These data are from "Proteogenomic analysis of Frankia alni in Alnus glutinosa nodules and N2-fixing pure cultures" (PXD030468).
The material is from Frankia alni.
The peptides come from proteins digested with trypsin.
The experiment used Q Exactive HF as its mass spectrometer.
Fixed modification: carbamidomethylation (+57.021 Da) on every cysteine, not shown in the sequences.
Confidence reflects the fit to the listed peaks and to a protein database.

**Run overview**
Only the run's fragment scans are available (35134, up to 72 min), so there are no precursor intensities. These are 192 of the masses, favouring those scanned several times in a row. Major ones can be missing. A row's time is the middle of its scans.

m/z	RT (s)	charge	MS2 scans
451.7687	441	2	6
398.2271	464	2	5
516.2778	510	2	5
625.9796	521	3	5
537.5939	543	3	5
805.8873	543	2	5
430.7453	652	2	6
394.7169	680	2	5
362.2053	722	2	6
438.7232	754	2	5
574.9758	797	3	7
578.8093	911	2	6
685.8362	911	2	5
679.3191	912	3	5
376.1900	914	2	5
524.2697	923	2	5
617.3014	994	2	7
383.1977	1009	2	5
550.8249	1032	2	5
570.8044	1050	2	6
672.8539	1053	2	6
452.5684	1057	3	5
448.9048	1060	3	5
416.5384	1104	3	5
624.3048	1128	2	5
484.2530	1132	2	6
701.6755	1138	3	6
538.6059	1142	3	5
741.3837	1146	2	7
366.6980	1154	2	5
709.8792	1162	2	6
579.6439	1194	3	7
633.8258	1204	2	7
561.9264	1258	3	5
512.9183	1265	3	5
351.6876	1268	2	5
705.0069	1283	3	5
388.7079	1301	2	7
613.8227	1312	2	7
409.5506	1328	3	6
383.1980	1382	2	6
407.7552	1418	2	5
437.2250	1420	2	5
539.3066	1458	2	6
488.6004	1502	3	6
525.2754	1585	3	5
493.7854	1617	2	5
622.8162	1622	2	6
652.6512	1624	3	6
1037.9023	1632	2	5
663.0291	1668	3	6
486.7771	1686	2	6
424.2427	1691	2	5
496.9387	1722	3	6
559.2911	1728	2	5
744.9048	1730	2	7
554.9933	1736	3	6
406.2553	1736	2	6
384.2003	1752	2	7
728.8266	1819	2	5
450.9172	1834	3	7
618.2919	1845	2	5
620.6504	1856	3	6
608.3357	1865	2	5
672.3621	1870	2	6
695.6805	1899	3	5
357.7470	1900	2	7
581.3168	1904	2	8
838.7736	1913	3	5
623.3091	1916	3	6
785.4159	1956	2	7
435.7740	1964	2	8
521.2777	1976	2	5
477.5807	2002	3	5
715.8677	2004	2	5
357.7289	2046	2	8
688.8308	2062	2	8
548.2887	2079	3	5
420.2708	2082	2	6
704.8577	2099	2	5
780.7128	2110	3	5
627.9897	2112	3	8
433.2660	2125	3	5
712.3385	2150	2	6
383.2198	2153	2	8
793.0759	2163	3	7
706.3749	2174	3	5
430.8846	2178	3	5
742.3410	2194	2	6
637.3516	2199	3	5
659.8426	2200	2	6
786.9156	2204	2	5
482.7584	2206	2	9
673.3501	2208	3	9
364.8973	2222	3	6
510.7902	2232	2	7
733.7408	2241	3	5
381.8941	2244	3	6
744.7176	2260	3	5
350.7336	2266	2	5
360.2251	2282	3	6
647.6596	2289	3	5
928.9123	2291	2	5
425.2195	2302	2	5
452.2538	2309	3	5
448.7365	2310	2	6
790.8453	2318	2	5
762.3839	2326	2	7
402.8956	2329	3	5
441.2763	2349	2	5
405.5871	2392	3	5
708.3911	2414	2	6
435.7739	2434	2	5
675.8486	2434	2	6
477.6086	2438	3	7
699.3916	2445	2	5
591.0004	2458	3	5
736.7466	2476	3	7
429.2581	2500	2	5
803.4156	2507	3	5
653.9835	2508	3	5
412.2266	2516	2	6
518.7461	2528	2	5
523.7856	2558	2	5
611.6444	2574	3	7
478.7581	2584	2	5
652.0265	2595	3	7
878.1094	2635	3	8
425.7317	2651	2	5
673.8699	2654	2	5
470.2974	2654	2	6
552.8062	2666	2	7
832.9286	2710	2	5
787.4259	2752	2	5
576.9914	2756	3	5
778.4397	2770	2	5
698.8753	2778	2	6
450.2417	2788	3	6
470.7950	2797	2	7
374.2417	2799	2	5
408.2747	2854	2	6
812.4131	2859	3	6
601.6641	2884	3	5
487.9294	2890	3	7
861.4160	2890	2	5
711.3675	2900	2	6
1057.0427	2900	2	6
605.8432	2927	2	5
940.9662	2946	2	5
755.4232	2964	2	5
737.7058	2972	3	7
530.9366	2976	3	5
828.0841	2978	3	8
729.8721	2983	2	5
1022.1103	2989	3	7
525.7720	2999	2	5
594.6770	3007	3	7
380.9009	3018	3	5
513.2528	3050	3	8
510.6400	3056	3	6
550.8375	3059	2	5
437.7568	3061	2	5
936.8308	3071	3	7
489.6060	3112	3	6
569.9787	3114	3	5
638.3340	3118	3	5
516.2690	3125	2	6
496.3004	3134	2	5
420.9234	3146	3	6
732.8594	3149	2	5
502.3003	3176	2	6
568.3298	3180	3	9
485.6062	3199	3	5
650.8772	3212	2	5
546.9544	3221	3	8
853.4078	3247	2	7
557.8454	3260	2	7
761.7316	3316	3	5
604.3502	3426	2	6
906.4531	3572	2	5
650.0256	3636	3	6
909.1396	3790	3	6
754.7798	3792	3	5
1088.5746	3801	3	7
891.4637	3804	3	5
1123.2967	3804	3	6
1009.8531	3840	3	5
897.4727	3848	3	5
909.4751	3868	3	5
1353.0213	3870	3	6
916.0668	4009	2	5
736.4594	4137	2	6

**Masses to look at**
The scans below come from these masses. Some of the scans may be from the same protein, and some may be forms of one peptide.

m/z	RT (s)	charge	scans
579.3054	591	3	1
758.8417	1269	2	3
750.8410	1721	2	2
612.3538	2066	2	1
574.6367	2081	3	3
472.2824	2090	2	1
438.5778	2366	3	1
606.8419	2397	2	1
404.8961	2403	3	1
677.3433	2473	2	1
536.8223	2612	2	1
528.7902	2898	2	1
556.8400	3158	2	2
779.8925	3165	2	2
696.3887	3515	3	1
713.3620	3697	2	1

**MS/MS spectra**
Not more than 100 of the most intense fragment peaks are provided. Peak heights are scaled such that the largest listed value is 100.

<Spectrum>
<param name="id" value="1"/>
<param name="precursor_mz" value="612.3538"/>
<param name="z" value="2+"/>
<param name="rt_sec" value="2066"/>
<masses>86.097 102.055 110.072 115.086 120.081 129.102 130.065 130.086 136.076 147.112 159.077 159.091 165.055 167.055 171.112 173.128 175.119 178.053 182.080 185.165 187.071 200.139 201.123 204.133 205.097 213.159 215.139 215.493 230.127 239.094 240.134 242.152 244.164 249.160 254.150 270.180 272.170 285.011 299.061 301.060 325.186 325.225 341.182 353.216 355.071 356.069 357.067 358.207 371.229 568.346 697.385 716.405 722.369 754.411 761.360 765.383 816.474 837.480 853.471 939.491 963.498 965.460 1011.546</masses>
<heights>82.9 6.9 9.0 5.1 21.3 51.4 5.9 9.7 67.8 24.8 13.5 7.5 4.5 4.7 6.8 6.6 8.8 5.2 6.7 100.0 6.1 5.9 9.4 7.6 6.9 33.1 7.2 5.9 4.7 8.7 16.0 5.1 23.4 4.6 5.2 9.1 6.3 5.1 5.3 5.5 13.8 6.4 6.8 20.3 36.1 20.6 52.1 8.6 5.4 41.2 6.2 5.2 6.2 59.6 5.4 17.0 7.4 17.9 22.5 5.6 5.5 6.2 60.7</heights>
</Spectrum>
Marked peaks:
* 147.112 = y1 +K
* 244.164 = y2 +P
* 358.207 = y3 +N
* 568.346 = y5 +PI
* 697.385 = y6 +E
* 754.411 = y7 +G
* 853.471 = y8 +V
* 1011.546 = y10 +GT
* 213.159 = b2 +VL
* 270.180 = b3 +G
* 371.229 = b4 +T
* 129.102 = y1-18
* 130.086 = y1-17
* 341.182 = y3-17
* 353.216 = b4-18
* 963.498 = b10-17
* 185.165 = a2
* 159.077 = GT internal
* 171.112 = LG internal
* 173.128 = TV-28 internal
* 187.071 = GE internal
* 201.123 = TV internal
* 325.186 = PIN internal
* 86.097 = immonium L/I
* 102.055 = immonium E
Top hit: VLGTVGEPINPK (high)
Source protein: Acetate--CoA ligase (acs, Q0RDF8)

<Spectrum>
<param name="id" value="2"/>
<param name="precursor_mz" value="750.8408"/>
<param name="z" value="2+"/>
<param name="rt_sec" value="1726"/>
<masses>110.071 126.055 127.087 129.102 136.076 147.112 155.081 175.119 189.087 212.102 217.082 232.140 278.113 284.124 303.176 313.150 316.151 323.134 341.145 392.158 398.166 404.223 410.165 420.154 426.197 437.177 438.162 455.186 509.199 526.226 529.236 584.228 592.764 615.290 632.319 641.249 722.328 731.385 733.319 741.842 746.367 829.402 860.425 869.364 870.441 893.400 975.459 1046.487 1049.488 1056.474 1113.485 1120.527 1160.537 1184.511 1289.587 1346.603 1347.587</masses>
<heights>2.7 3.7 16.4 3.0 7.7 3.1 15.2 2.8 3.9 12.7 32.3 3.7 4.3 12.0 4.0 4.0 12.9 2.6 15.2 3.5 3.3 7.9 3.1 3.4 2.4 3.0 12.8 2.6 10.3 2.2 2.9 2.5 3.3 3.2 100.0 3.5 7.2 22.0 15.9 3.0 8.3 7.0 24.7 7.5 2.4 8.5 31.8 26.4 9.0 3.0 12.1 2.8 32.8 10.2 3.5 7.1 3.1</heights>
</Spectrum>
Marked peaks:
* 175.119 = y1 +R
* 232.140 = y2 +G
* 303.176 = y3 +A
* 404.223 = y4 +T
* 632.319 = y6 +PM
* 731.385 = y7 +V
* 860.425 = y8 +E
* 975.459 = y9 +D
* 1046.487 = y10 +A
* 1160.537 = y11 +N
* 1289.587 = y12 +E
* 1346.603 = y13 +G
* 722.328 = y14^2 +P
* 155.081 = b2 +GP
* 212.102 = b3 +G
* 341.145 = b4 +E
* 455.186 = b5 +N
* 526.226 = b6 +A
* 641.249 = b7 +D
* 869.364 = b9 +EV
* 615.290 = y6-17
* 323.134 = b4-18
* 437.177 = b5-18
* 438.162 = b5-17
* 509.199 = b6-17
* 127.087 = a2
* 313.150 = a4
* 741.842 = precursor-18^2
* 284.124 = PGE internal
* 398.166 = PGEN internal
* 584.228 = PGENAD internal
Top hit: GPGENADEVPMTAGR (high)
Source protein: Acetate--CoA ligase (acs, Q0RDF8)

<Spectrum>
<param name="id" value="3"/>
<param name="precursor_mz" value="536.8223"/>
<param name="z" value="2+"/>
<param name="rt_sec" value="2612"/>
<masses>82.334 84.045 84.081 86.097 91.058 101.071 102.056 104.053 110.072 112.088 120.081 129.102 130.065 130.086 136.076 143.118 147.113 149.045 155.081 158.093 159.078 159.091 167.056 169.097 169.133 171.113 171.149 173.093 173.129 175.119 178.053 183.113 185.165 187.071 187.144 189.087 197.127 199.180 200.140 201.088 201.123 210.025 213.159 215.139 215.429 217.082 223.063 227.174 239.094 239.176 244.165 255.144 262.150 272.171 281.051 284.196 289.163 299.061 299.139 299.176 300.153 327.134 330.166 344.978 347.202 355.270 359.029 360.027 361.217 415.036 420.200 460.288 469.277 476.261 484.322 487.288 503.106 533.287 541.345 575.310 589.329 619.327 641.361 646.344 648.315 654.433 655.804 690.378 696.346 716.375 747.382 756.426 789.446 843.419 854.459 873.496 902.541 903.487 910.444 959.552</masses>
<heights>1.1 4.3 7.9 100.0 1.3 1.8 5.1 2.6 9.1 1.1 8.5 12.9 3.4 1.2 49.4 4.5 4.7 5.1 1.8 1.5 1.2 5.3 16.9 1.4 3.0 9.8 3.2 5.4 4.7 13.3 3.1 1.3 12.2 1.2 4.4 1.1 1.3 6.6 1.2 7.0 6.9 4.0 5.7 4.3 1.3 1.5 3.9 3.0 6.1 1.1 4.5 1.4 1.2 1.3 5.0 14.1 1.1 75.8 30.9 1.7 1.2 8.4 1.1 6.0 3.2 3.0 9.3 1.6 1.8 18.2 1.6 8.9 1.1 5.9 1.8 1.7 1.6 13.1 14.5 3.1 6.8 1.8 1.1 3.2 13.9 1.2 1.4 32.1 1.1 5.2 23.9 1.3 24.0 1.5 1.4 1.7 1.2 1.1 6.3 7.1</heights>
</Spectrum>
Marked peaks:
* 175.119 = y1 +R
* 262.150 = y2 +S
* 361.217 = y3 +V
* 460.288 = y4 +V
* 589.329 = y5 +E
* 690.378 = y6 +T
* 789.446 = y7 +V
* 959.552 = y9 +GI
* 171.113 = b2 +LG
* 284.196 = b3 +I
* 158.093 = y1-17
* 143.118 = a2
* 330.166 = VTE internal
* 84.045 = immonium E-18
* 86.097 = immonium L/I
* 102.056 = immonium E
* 112.088 = immonium R-17
Top hit: LGIVTEVVSR (high)
Source protein: Enoyl-CoA hydratase/isomerase (FRAAL3397, Q0RKB7)
Likely interfering peptide: YYVDLMNR (2+), giving y2 289.163, b2 327.134, y3 420.200, y4 533.287, y5 648.315, y6 747.382, y7 910.444

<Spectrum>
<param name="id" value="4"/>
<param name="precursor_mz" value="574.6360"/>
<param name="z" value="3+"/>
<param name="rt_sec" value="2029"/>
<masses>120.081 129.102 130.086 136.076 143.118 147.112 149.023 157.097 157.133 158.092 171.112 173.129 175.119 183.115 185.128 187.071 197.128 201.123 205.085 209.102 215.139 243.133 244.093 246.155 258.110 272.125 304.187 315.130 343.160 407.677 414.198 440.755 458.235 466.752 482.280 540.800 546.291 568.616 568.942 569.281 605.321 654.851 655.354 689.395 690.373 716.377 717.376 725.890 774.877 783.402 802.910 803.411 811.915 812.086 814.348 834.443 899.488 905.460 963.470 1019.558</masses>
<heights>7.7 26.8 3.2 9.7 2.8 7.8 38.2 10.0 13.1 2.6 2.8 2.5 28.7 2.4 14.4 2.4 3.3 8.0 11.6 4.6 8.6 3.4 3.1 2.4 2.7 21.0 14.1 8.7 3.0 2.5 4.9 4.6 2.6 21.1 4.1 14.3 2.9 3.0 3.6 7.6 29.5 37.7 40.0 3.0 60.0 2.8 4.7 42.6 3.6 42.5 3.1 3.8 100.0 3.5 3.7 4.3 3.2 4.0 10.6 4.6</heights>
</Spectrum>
Marked peaks:
* 175.119 = y1 +R
* 246.155 = y2 +A
* 482.280 = y4 +HV
* 440.755 = y7^2 +LRE
* 540.800 = y9^2 +AE
* 605.321 = y10^2 +E
* 654.851 = y11^2 +V
* 690.373 = y12^2 +A
* 725.890 = y13^2 +A
* 783.402 = y14^2 +D
* 811.915 = y15^2 +G
* 157.097 = b2 +VG
* 272.125 = b3 +D
* 343.160 = b4 +A
* 414.198 = b5 +A
* 158.092 = y1-17
* 717.376 = y13-17^2
* 802.910 = y15-18^2
* 803.411 = y15-17^2
* 129.102 = a2
* 143.118 = AV-28 internal
* 171.112 = AV internal
* 187.071 = DA internal
* 215.139 = EL-28 internal
* 243.133 = EL internal
* 244.093 = GDA internal
* 258.110 = DAA internal
* 315.130 = GDAA internal
* 655.354 = y11^2 M+1
Top hit: VGDAAVEAELREHVAR (high)
Source protein: Acetate--CoA ligase (acs, Q0RDF8)

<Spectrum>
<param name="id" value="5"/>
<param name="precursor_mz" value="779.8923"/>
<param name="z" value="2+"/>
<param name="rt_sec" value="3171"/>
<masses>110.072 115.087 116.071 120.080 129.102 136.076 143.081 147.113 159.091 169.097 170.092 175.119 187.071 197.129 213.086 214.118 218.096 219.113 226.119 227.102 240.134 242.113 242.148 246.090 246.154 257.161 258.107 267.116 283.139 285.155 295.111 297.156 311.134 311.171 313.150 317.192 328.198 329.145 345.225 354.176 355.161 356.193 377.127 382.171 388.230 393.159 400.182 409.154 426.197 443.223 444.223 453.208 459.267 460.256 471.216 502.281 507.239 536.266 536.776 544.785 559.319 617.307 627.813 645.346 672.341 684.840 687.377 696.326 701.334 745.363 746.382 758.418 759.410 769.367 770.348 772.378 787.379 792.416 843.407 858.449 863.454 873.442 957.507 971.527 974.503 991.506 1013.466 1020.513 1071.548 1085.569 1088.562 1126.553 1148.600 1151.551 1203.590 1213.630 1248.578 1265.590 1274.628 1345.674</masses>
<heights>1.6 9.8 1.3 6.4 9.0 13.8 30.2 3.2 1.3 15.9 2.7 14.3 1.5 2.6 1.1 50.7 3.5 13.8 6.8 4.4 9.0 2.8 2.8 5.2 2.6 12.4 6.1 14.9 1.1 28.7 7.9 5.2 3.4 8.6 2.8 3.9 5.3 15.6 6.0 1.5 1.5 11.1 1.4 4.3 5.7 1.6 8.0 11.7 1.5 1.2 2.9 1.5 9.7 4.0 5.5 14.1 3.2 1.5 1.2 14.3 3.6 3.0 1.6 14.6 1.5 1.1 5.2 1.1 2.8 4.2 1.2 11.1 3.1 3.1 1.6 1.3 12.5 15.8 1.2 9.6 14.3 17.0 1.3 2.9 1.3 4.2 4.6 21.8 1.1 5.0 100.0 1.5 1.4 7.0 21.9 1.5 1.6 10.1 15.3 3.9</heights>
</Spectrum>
Marked peaks:
* 175.119 = y1 +R
* 246.154 = y2 +A
* 317.192 = y3 +A
* 388.230 = y4 +A
* 459.267 = y5 +A
* 645.346 = y6 +W
* 792.416 = y7 +F
* 863.454 = y8 +A
* 991.506 = y9 +Q
* 1088.562 = y10 +P
* 544.785 = y10^2
* 1203.590 = y11 +D
* 1274.628 = y12 +A
* 1345.674 = y13 +A
* 143.081 = b2 +AA
* 214.118 = b3 +A
* 285.155 = b4 +A
* 356.193 = b5 +A
* 471.216 = b6 +D
* 696.326 = b8 +PQ
* 536.266 = y10-17^2
* 453.208 = b6-18
* 115.087 = a2
* 257.161 = a4
* 328.198 = a5
* 443.223 = a6
* 187.071 = AD internal
* 213.086 = DP internal
* 219.113 = AF internal
* 226.119 = PQ internal
* 258.107 = AAD internal
* 297.156 = PQA internal
* 329.145 = AAAD internal
* 355.161 = AADP internal
* 444.223 = PQAF internal
* 120.080 = immonium F
* 159.091 = immonium W
Top hit: AAAAADPQAFWAAAAR (high)
Source protein: Acetate--CoA ligase (acs, Q0RDF8)

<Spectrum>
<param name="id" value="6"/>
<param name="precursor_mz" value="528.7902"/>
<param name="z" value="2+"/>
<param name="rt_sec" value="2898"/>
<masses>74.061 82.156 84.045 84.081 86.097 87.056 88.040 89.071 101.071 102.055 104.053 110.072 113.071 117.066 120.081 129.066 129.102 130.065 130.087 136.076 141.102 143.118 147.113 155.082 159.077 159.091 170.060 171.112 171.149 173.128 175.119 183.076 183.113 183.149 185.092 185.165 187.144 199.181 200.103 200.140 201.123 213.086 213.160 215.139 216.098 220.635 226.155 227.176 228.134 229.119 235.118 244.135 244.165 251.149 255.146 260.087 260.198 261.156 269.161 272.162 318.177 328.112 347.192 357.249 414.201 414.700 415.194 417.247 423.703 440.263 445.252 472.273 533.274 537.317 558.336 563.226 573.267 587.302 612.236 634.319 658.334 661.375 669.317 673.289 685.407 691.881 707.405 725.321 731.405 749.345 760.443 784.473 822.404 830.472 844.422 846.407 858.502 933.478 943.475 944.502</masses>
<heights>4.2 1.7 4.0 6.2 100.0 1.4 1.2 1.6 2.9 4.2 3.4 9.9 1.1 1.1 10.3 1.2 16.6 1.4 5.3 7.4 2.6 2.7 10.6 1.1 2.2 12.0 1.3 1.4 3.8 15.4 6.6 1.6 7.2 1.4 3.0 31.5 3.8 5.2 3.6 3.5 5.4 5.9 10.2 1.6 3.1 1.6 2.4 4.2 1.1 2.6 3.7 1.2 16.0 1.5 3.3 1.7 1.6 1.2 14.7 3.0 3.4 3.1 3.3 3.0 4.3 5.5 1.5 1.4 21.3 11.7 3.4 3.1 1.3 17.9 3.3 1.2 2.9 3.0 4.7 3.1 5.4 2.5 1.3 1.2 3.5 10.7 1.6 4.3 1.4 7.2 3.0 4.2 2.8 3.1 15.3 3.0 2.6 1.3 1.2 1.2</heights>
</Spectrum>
Marked peaks:
* 147.113 = y1 +K
* 244.165 = y2 +P
* 357.249 = y3 +L
* 472.273 = y4 +D
* 587.302 = y5 +D
* 658.334 = y6 +A
* 844.422 = y7 +W
* 943.475 = y8 +V
* 213.160 = b2 +IV
* 129.102 = y1-18
* 130.087 = y1-17
* 226.155 = y2-18
* 414.201 = y7-17^2
* 185.165 = a2
* 84.081 = immonium K-17
* 86.097 = immonium L/I
* 88.040 = immonium D
* 159.091 = immonium W
Top hit: IVWADDLPK (high)
Source protein: Acetate--CoA ligase (acs, Q0RDF8)

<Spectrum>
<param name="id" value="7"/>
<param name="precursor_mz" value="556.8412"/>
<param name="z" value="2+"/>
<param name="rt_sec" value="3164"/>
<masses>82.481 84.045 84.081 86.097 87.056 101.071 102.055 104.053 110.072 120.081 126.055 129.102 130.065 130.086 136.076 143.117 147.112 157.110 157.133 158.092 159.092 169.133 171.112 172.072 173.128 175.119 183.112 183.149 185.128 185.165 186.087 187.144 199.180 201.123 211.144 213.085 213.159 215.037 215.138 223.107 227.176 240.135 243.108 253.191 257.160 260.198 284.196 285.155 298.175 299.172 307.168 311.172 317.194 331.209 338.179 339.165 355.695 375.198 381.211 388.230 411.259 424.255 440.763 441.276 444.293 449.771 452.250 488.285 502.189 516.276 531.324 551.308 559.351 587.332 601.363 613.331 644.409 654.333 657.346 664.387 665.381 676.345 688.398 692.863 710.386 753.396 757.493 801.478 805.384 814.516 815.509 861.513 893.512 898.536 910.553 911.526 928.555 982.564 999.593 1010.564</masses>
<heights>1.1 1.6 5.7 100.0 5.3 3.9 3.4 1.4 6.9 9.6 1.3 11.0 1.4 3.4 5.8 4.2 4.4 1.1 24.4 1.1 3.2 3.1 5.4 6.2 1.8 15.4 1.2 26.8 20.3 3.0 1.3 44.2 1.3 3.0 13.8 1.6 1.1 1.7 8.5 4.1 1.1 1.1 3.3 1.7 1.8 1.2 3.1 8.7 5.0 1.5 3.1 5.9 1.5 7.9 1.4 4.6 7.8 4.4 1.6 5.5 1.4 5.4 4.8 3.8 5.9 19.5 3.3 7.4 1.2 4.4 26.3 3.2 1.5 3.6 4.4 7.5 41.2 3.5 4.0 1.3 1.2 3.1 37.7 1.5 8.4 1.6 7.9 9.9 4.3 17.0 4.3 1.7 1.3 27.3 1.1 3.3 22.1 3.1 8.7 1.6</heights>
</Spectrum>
Marked peaks:
* 175.119 = y1 +R
* 331.209 = y3 +GV
* 444.293 = y4 +L
* 531.324 = y5 +S
* 644.409 = y6 +L
* 757.493 = y7 +L
* 814.516 = y8 +G
* 928.555 = y9 +N
* 999.593 = y10 +A
* 185.128 = b2 +LA
* 299.172 = b3 +N
* 157.110 = y1-18
* 158.092 = y1-17
* 257.160 = y2-17
* 910.553 = y9-18
* 911.526 = y9-17
* 982.564 = y10-17
* 338.179 = b4-18
* 339.165 = b4-17
* 452.250 = b5-17
* 157.133 = a2
* 143.117 = GL-28 internal
* 171.112 = GL internal
* 172.072 = NG internal
* 173.128 = LS-28 internal
* 183.112 = LS-18 internal
* 186.087 = AN internal
* 199.180 = LL-28 internal
* 201.123 = LS internal
* 227.176 = LL internal
* 243.108 = ANG internal
* 284.196 = GLL internal
* 285.155 = NGL internal
* 86.097 = immonium L/I
* 87.056 = immonium N
Top hit: LANGLLSLGVR (high)
Source protein: Acetate--CoA ligase (acs, Q0RDF8)

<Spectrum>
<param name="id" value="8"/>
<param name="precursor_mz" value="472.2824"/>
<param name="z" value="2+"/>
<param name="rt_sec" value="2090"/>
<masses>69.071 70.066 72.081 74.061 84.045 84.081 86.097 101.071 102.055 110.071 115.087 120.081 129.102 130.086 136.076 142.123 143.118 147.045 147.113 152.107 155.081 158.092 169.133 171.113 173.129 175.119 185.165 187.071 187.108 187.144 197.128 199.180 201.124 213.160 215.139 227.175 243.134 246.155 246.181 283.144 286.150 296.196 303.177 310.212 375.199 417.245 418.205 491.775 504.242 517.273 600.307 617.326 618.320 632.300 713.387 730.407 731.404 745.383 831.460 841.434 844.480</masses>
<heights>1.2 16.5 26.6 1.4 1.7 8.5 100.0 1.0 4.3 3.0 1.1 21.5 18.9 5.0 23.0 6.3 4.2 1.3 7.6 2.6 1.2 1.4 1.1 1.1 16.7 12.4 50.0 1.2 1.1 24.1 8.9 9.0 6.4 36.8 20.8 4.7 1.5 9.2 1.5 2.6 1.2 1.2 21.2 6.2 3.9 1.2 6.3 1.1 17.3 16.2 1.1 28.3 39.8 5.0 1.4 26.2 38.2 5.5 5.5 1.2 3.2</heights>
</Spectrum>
Marked peaks:
* 175.119 = y1 +R
* 246.155 = y2 +A
* 303.177 = y3 +G
* 418.205 = y4 +D
* 517.273 = y5 +V
* 618.320 = y6 +T
* 731.404 = y7 +I
* 213.160 = b2 +VL
* 158.092 = y1-17
* 286.150 = y3-17
* 600.307 = y6-18
* 713.387 = y7-18
* 185.165 = a2
* 173.129 = TV-28 internal
* 199.180 = LI-28 internal
* 201.124 = TV internal
* 227.175 = LI internal
* 72.081 = immonium V
* 74.061 = immonium T
* 86.097 = immonium L/I
Top hit: VLITVDGAR (high)
Source protein: Acetate--CoA ligase (acs, Q0RDF8)
Likely interfering peptide: LTIIEEAR (2+), giving b2 215.139, y3 375.199, y4 504.242, y5 617.326, y6 730.407, y7 831.460

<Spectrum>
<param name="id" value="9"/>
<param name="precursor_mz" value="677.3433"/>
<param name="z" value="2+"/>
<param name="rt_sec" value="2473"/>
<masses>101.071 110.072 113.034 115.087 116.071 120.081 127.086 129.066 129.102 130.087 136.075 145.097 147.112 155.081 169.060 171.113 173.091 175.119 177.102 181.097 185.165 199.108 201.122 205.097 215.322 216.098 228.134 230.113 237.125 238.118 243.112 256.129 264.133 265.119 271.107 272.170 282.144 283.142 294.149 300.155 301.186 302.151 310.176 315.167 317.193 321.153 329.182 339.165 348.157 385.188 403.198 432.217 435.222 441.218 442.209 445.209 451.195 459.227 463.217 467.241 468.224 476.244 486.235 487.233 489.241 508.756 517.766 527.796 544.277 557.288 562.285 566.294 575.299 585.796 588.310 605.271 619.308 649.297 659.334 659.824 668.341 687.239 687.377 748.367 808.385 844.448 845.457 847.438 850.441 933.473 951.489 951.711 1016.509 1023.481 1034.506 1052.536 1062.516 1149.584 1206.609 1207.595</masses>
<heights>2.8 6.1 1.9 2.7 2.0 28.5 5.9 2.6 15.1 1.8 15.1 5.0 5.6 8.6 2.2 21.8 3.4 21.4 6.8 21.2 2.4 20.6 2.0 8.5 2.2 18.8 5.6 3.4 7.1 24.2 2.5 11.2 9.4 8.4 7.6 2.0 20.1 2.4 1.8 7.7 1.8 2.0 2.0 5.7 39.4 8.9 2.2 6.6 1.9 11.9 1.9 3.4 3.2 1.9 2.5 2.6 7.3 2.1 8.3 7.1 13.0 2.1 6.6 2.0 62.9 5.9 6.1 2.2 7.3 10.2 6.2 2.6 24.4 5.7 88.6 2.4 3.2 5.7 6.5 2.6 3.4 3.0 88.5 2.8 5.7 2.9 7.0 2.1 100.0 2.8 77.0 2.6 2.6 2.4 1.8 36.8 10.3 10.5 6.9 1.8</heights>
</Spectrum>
Marked peaks:
* 175.119 = y1 +R
* 317.193 = y3 +AA
* 432.217 = y4 +D
* 489.241 = y5 +G
* 588.310 = y6 +V
* 687.377 = y7 +V
* 850.441 = y8 +Y
* 951.489 = y9 +T
* 476.244 = y9^2
* 1052.536 = y10 +T
* 1149.584 = y11 +P
* 575.299 = y11^2
* 1206.609 = y12 +G
* 205.097 = b2 +FG
* 302.151 = b3 +P
* 403.198 = b4 +T
* 933.473 = y9-18
* 467.241 = y9-18^2
* 517.766 = y10-18^2
* 566.294 = y11-18^2
* 385.188 = b4-18
* 486.235 = b5-18
* 649.297 = b6-18
* 748.367 = b7-18
* 847.438 = b8-18
* 177.102 = a2
* 668.341 = precursor-18^2
* 127.086 = GP-28 internal
* 155.081 = GP internal
* 171.113 = PT-28 internal
* 181.097 = PT-18 internal
* 199.108 = PT internal
* 237.125 = TY-28 internal
* 238.118 = GPT-18 internal
* 256.129 = GPT internal
* 265.119 = TY internal
* 282.144 = PTT-18 internal
* 300.155 = PTT internal
* 463.217 = PTTY internal
* 562.285 = PTTYV internal
* 120.081 = immonium F
* 136.075 = immonium Y
Top hit: FGPTTYVVGDAAR (high)
Source protein: Acetate--CoA ligase (acs, Q0RDF8)

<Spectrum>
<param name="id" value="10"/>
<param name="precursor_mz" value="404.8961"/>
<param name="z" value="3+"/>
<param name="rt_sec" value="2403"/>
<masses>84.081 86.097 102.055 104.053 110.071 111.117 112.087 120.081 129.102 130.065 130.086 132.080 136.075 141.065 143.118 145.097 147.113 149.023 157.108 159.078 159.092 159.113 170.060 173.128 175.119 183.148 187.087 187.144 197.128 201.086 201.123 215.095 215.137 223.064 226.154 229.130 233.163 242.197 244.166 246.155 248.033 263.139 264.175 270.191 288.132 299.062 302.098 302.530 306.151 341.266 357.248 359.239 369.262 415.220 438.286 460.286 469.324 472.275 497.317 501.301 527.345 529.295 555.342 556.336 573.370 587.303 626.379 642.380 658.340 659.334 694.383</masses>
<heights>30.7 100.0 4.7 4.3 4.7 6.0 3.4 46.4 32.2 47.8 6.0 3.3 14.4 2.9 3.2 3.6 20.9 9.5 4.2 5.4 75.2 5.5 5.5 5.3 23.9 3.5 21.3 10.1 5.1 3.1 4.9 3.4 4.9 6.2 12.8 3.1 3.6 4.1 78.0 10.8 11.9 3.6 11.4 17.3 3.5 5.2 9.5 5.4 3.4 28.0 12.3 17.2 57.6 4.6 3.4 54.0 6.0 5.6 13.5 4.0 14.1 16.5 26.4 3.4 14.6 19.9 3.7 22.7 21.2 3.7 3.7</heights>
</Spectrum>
Against scan 6, the neutral mass is about 156.10 Da heavier. Recurring here: that scan's y1, y2, y3, y4, y5 and y6. Moved by the same mass: scan 6's b2 to 369.262 (b3 here).
Marked peaks:
* 147.113 = y1 +K
* 244.166 = y2 +P
* 357.248 = y3 +L
* 472.275 = y4 +D
* 587.303 = y5 +D
* 658.340 = y6 +A
* 270.191 = b2 +RI
* 369.262 = b3 +V
* 555.342 = b4 +W
* 626.379 = b5 +A
* 129.102 = y1-18
* 130.086 = y1-17
* 226.154 = y2-18
* 242.197 = a2
* 341.266 = a3
* 527.345 = a4
* 302.098 = ADD internal
* 84.081 = immonium K-17
* 86.097 = immonium L/I
* 112.087 = immonium R-17
* 159.092 = immonium W
Top hit: RIVWADDLPK (high)
Source protein: Acetate--CoA ligase (acs, Q0RDF8)
Likely interfering peptide: KVTAELLTLAR (3+), giving y1 175.119, y2 246.155, y3 359.239, y4 460.286, b5 529.295, y5 573.370, b6 642.380

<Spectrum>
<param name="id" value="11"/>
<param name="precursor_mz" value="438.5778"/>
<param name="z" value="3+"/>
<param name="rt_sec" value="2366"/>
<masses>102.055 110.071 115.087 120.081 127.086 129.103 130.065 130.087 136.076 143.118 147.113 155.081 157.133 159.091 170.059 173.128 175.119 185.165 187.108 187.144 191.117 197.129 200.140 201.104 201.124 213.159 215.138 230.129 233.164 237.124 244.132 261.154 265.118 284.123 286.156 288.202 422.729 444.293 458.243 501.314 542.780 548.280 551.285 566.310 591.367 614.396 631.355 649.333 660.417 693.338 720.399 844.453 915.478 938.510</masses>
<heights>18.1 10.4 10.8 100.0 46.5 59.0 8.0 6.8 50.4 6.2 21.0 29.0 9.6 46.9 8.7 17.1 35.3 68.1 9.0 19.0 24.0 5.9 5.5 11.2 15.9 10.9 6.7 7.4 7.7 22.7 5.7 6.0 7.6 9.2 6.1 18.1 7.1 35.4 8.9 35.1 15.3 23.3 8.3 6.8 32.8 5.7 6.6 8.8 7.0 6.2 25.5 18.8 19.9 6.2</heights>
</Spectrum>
Against scan 6, this peptide measures about 257.15 Da heavier. The peaks in common include scan 6's b2. Shifted by that mass: scan 6's y2 to 501.314 (y4 here), y3 to 614.396 (y5 here), y5 to 844.453 (y7 here), y6 to 915.478 (y8 here).
Marked peaks:
* 175.119 = y1 +R
* 501.314 = y4 +PKT
* 614.396 = y5 +L
* 844.453 = y7 +DD
* 422.729 = y7^2
* 915.478 = y8 +A
* 458.243 = y8^2
* 551.285 = y9^2 +W
* 213.159 = b2 +IV
* 542.780 = y9-17^2
* 185.165 = a2
* 159.091 = immonium W
Top hit: IVWADDLPKTR (fairly high)
Source protein: Acetate--CoA ligase (acs, Q0RDF8)

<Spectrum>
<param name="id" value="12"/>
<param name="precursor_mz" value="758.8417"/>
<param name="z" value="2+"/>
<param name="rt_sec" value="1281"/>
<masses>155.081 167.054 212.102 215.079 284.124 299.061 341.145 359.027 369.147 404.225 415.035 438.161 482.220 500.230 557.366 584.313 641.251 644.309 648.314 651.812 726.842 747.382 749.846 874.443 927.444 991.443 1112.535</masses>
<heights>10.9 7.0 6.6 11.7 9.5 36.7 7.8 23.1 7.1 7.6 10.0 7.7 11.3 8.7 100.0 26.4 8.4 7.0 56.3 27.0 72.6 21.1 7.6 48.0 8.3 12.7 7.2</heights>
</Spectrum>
Relative to scan 2, this peptide measures about 16.00 Da heavier. Shared peaks include that scan's b2, b3, b4, b7 and y4. Moved by the same mass: that scan's y6 to 648.314, y7 to 747.382, y9 to 991.443.
Marked peaks:
* 404.225 = y4
* 648.314 = y6 +PM[Oxidation]
* 747.382 = y7 +V
* 991.443 = y9 +DE
* 155.081 = b2 +GP
* 212.102 = b3 +G
* 341.145 = b4 +E
* 641.251 = b7 +NAD
* 584.313 = y6-64
* 1112.535 = y11-64
* 438.161 = b5-17
* 726.842 = precursor-64^2
* 284.124 = PGE internal
Top hit: GPGENADEVPM[Oxidation]TAGR (high)
Source protein: Acetate--CoA ligase (acs, Q0RDF8)

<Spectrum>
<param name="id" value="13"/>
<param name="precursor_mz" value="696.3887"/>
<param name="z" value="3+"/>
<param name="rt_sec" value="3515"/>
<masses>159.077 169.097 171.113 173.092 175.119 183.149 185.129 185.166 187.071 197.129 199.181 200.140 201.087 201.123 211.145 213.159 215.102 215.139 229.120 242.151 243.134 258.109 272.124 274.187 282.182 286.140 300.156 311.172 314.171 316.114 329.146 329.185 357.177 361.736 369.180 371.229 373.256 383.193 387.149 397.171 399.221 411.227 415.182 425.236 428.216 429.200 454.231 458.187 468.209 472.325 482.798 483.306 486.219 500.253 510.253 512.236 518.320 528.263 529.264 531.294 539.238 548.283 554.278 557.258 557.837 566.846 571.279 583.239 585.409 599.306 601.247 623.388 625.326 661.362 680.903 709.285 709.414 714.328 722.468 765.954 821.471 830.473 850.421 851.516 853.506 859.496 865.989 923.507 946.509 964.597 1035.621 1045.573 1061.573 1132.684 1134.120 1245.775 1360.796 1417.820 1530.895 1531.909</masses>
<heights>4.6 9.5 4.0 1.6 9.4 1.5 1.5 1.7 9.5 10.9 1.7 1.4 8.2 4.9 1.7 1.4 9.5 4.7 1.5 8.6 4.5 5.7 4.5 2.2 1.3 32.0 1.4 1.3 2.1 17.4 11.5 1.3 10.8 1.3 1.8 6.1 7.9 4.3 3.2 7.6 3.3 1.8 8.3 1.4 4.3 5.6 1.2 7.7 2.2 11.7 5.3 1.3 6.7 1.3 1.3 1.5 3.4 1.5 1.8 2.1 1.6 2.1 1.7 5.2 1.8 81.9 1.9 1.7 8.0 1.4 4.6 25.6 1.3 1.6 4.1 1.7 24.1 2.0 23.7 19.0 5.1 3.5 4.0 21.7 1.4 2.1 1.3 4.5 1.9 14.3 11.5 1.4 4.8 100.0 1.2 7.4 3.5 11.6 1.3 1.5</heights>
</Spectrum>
Marked peaks:
* 175.119 = y1 +R
* 274.187 = y2 +V
* 373.256 = y3 +V
* 472.325 = y4 +V
* 585.409 = y5 +I
* 722.468 = y6 +H
* 361.736 = y6^2
* 851.516 = y7 +E
* 964.597 = y8 +L
* 482.798 = y8^2
* 1035.621 = y9 +A
* 518.320 = y9^2
* 1132.684 = y10 +P
* 566.846 = y10^2
* 1245.775 = y11 +L
* 623.388 = y11^2
* 1360.796 = y12 +D
* 680.903 = y12^2
* 1417.820 = y13 +G
* 709.414 = y13^2
* 1530.895 = y14 +L
* 765.954 = y14^2
* 830.473 = y15^2 +E
* 865.989 = y16^2 +A
* 923.507 = y17^2 +D
* 242.151 = b3 +AAV
* 357.177 = b4 +D
* 428.216 = b5 +A
* 557.258 = b6 +E
* 557.837 = y10-18^2
* 821.471 = y15-18^2
* 529.264 = a6
* 159.077 = DA-28 internal
* 169.097 = PA internal
* 171.113 = AV internal
* 173.092 = AE-28 internal
* 183.149 = LP-28 internal
* 185.129 = AL internal
* 185.166 = IV-28 internal
* 187.071 = DA internal
* 201.087 = AE internal
* 201.123 = DL-28 internal
* 211.145 = LP internal
* 213.159 = IV internal
* 215.102 = VD internal
* 215.139 = EL-28 internal
* 229.120 = DL internal
* 243.134 = EL internal
* 282.182 = LPA internal
* 286.140 = AVD internal
* 300.156 = ELG internal
* 314.171 = AEL internal
* 316.114 = DAE internal
* 383.193 = GDLP internal
* 411.227 = PALE internal
* 415.182 = VDAE internal
* 429.200 = DAEL internal
* 548.283 = PALEH internal
* 1531.909 = y14 M+1
Top hit: AAVDAELGDLPALEHIVVVR (high)
Source protein: Acetate--CoA ligase (acs, Q0RDF8)

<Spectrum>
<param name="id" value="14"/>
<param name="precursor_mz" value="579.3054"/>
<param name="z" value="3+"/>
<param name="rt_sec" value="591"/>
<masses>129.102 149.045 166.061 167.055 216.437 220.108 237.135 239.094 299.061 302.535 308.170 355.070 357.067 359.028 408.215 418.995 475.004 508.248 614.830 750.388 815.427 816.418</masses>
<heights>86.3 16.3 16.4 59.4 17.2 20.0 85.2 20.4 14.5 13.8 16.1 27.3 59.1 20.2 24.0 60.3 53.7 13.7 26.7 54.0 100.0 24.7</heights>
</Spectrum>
Marked peaks:
* 815.427 = y6
* 408.215 = y6^2
* 237.135 = b2 +HV
Top hit: HVEAGRGGRVAFHWR isolated at M+1 (very low)
Source protein: Acetate--CoA ligase (acs, Q0RDF8), if the peptide is right

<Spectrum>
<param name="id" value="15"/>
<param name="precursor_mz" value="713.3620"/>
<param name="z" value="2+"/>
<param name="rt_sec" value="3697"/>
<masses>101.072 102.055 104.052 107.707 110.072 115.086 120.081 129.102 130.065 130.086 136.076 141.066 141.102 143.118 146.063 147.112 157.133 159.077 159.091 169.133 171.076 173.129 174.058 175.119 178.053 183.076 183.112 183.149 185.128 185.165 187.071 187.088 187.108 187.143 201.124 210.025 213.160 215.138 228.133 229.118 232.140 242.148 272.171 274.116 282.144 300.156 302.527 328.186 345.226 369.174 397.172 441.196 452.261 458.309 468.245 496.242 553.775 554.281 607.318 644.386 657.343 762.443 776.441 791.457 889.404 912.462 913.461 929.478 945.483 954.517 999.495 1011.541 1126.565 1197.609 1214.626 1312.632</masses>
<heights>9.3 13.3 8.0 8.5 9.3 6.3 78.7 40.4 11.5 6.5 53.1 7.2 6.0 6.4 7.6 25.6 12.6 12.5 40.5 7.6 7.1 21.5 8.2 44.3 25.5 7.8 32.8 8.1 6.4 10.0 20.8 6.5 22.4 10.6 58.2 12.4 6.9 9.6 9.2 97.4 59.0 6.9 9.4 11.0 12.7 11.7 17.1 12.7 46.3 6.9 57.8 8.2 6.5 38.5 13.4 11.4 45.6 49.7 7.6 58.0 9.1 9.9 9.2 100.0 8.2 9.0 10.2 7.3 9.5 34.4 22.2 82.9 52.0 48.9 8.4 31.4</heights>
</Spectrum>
Marked peaks:
* 175.119 = y1 +R
* 232.140 = y2 +G
* 345.226 = y3 +I
* 458.309 = y4 +I
* 644.386 = y5 +W
* 791.457 = y6 +F
* 954.517 = y7 +Y
* 1011.541 = y8 +G
* 1126.565 = y9 +D
* 1197.609 = y10 +A
* 1312.632 = y11 +D
* 229.118 = b2 +LD
* 300.156 = b3 +A
* 282.144 = b3-18
* 397.172 = b4-18
* 201.124 = a2
* 159.077 = DA-28 internal
* 187.071 = DA internal
* 120.081 = immonium F
* 136.076 = immonium Y
* 159.091 = immonium W
Top hit: LDADGYFWIIGR (high)
Source protein: Acetate--CoA ligase (acs, Q0RDF8)

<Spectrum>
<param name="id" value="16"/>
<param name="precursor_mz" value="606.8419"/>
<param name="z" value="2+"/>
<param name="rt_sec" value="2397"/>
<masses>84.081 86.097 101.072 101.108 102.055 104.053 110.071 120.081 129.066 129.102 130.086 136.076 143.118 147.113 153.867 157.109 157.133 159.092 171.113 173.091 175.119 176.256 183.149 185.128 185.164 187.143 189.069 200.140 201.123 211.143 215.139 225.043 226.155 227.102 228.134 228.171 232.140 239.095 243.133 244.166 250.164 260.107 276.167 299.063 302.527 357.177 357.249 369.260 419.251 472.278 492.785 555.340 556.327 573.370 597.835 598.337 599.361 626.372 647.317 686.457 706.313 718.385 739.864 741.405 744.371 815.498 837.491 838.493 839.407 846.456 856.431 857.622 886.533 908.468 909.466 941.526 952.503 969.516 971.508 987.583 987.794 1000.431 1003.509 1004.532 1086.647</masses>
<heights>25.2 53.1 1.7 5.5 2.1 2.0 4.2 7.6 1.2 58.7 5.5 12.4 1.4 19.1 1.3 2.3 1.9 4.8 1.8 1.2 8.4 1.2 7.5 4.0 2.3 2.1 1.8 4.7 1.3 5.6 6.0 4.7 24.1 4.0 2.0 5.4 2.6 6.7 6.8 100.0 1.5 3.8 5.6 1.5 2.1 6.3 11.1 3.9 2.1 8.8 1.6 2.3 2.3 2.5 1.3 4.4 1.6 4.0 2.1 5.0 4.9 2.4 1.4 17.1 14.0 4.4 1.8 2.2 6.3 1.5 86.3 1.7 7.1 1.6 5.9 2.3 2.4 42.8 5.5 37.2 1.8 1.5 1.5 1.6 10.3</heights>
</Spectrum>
Same neutral mass as scan 10, at another charge and at about the same time. The peaks in common include that scan's b3, b4, b5, y1, y2, y3 and y4.
Marked peaks:
* 147.113 = y1 +K
* 244.166 = y2 +P
* 357.249 = y3 +L
* 472.278 = y4 +D
* 369.260 = b3 +RIV
* 555.340 = b4 +W
* 626.372 = b5 +A
* 741.405 = b6 +D
* 856.431 = b7 +D
* 969.516 = b8 +L
* 129.102 = y1-18
* 130.086 = y1-17
* 226.155 = y2-18
* 839.407 = b7-17
* 941.526 = a8
* 597.835 = precursor-18^2
* 183.149 = LP-28 internal
* 211.143 = LP internal
* 84.081 = immonium K-17
* 86.097 = immonium L/I
* 101.108 = immonium K
* 159.092 = immonium W
Top hit: RIVWADDLPK (high)
Source protein: Acetate--CoA ligase (acs, Q0RDF8)

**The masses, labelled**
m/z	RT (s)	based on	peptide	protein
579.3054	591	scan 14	HVEAGRGGRVAFHWR isolated at M+1 (only a guess)	acs, if the peptide is right
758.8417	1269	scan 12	GPGENADEVPM[Oxidation]TAGR	acs
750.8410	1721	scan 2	GPGENADEVPMTAGR	acs
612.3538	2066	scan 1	VLGTVGEPINPK	acs
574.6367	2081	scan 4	VGDAAVEAELREHVAR	acs
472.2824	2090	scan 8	VLITVDGAR	acs
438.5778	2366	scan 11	IVWADDLPKTR	acs
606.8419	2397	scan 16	RIVWADDLPK	acs
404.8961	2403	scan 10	RIVWADDLPK	acs
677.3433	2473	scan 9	FGPTTYVVGDAAR	acs
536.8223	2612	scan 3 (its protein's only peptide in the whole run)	LGIVTEVVSR	Enoyl-CoA hydratase/isomerase (Q0RKB7) (rests on one peptide)
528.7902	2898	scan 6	IVWADDLPK	acs
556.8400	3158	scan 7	LANGLLSLGVR	acs
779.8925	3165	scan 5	AAAAADPQAFWAAAAR	acs
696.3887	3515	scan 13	AAVDAELGDLPALEHIVVVR	acs
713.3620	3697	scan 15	LDADGYFWIIGR	acs

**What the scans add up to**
- Scans 1, 2, 4, 5, 6, 7, 8, 9, 10, 11, 12, 13, 15 and 16: 12 peptides of Acetate--CoA ligase (acs, Q0RDF8). These scans cover residues 71-86, 160-170, 222-230, 240-274, 424-435, 533-557, 612-627 and 637-648 of its 692 residues. Scan 14 may belong here too.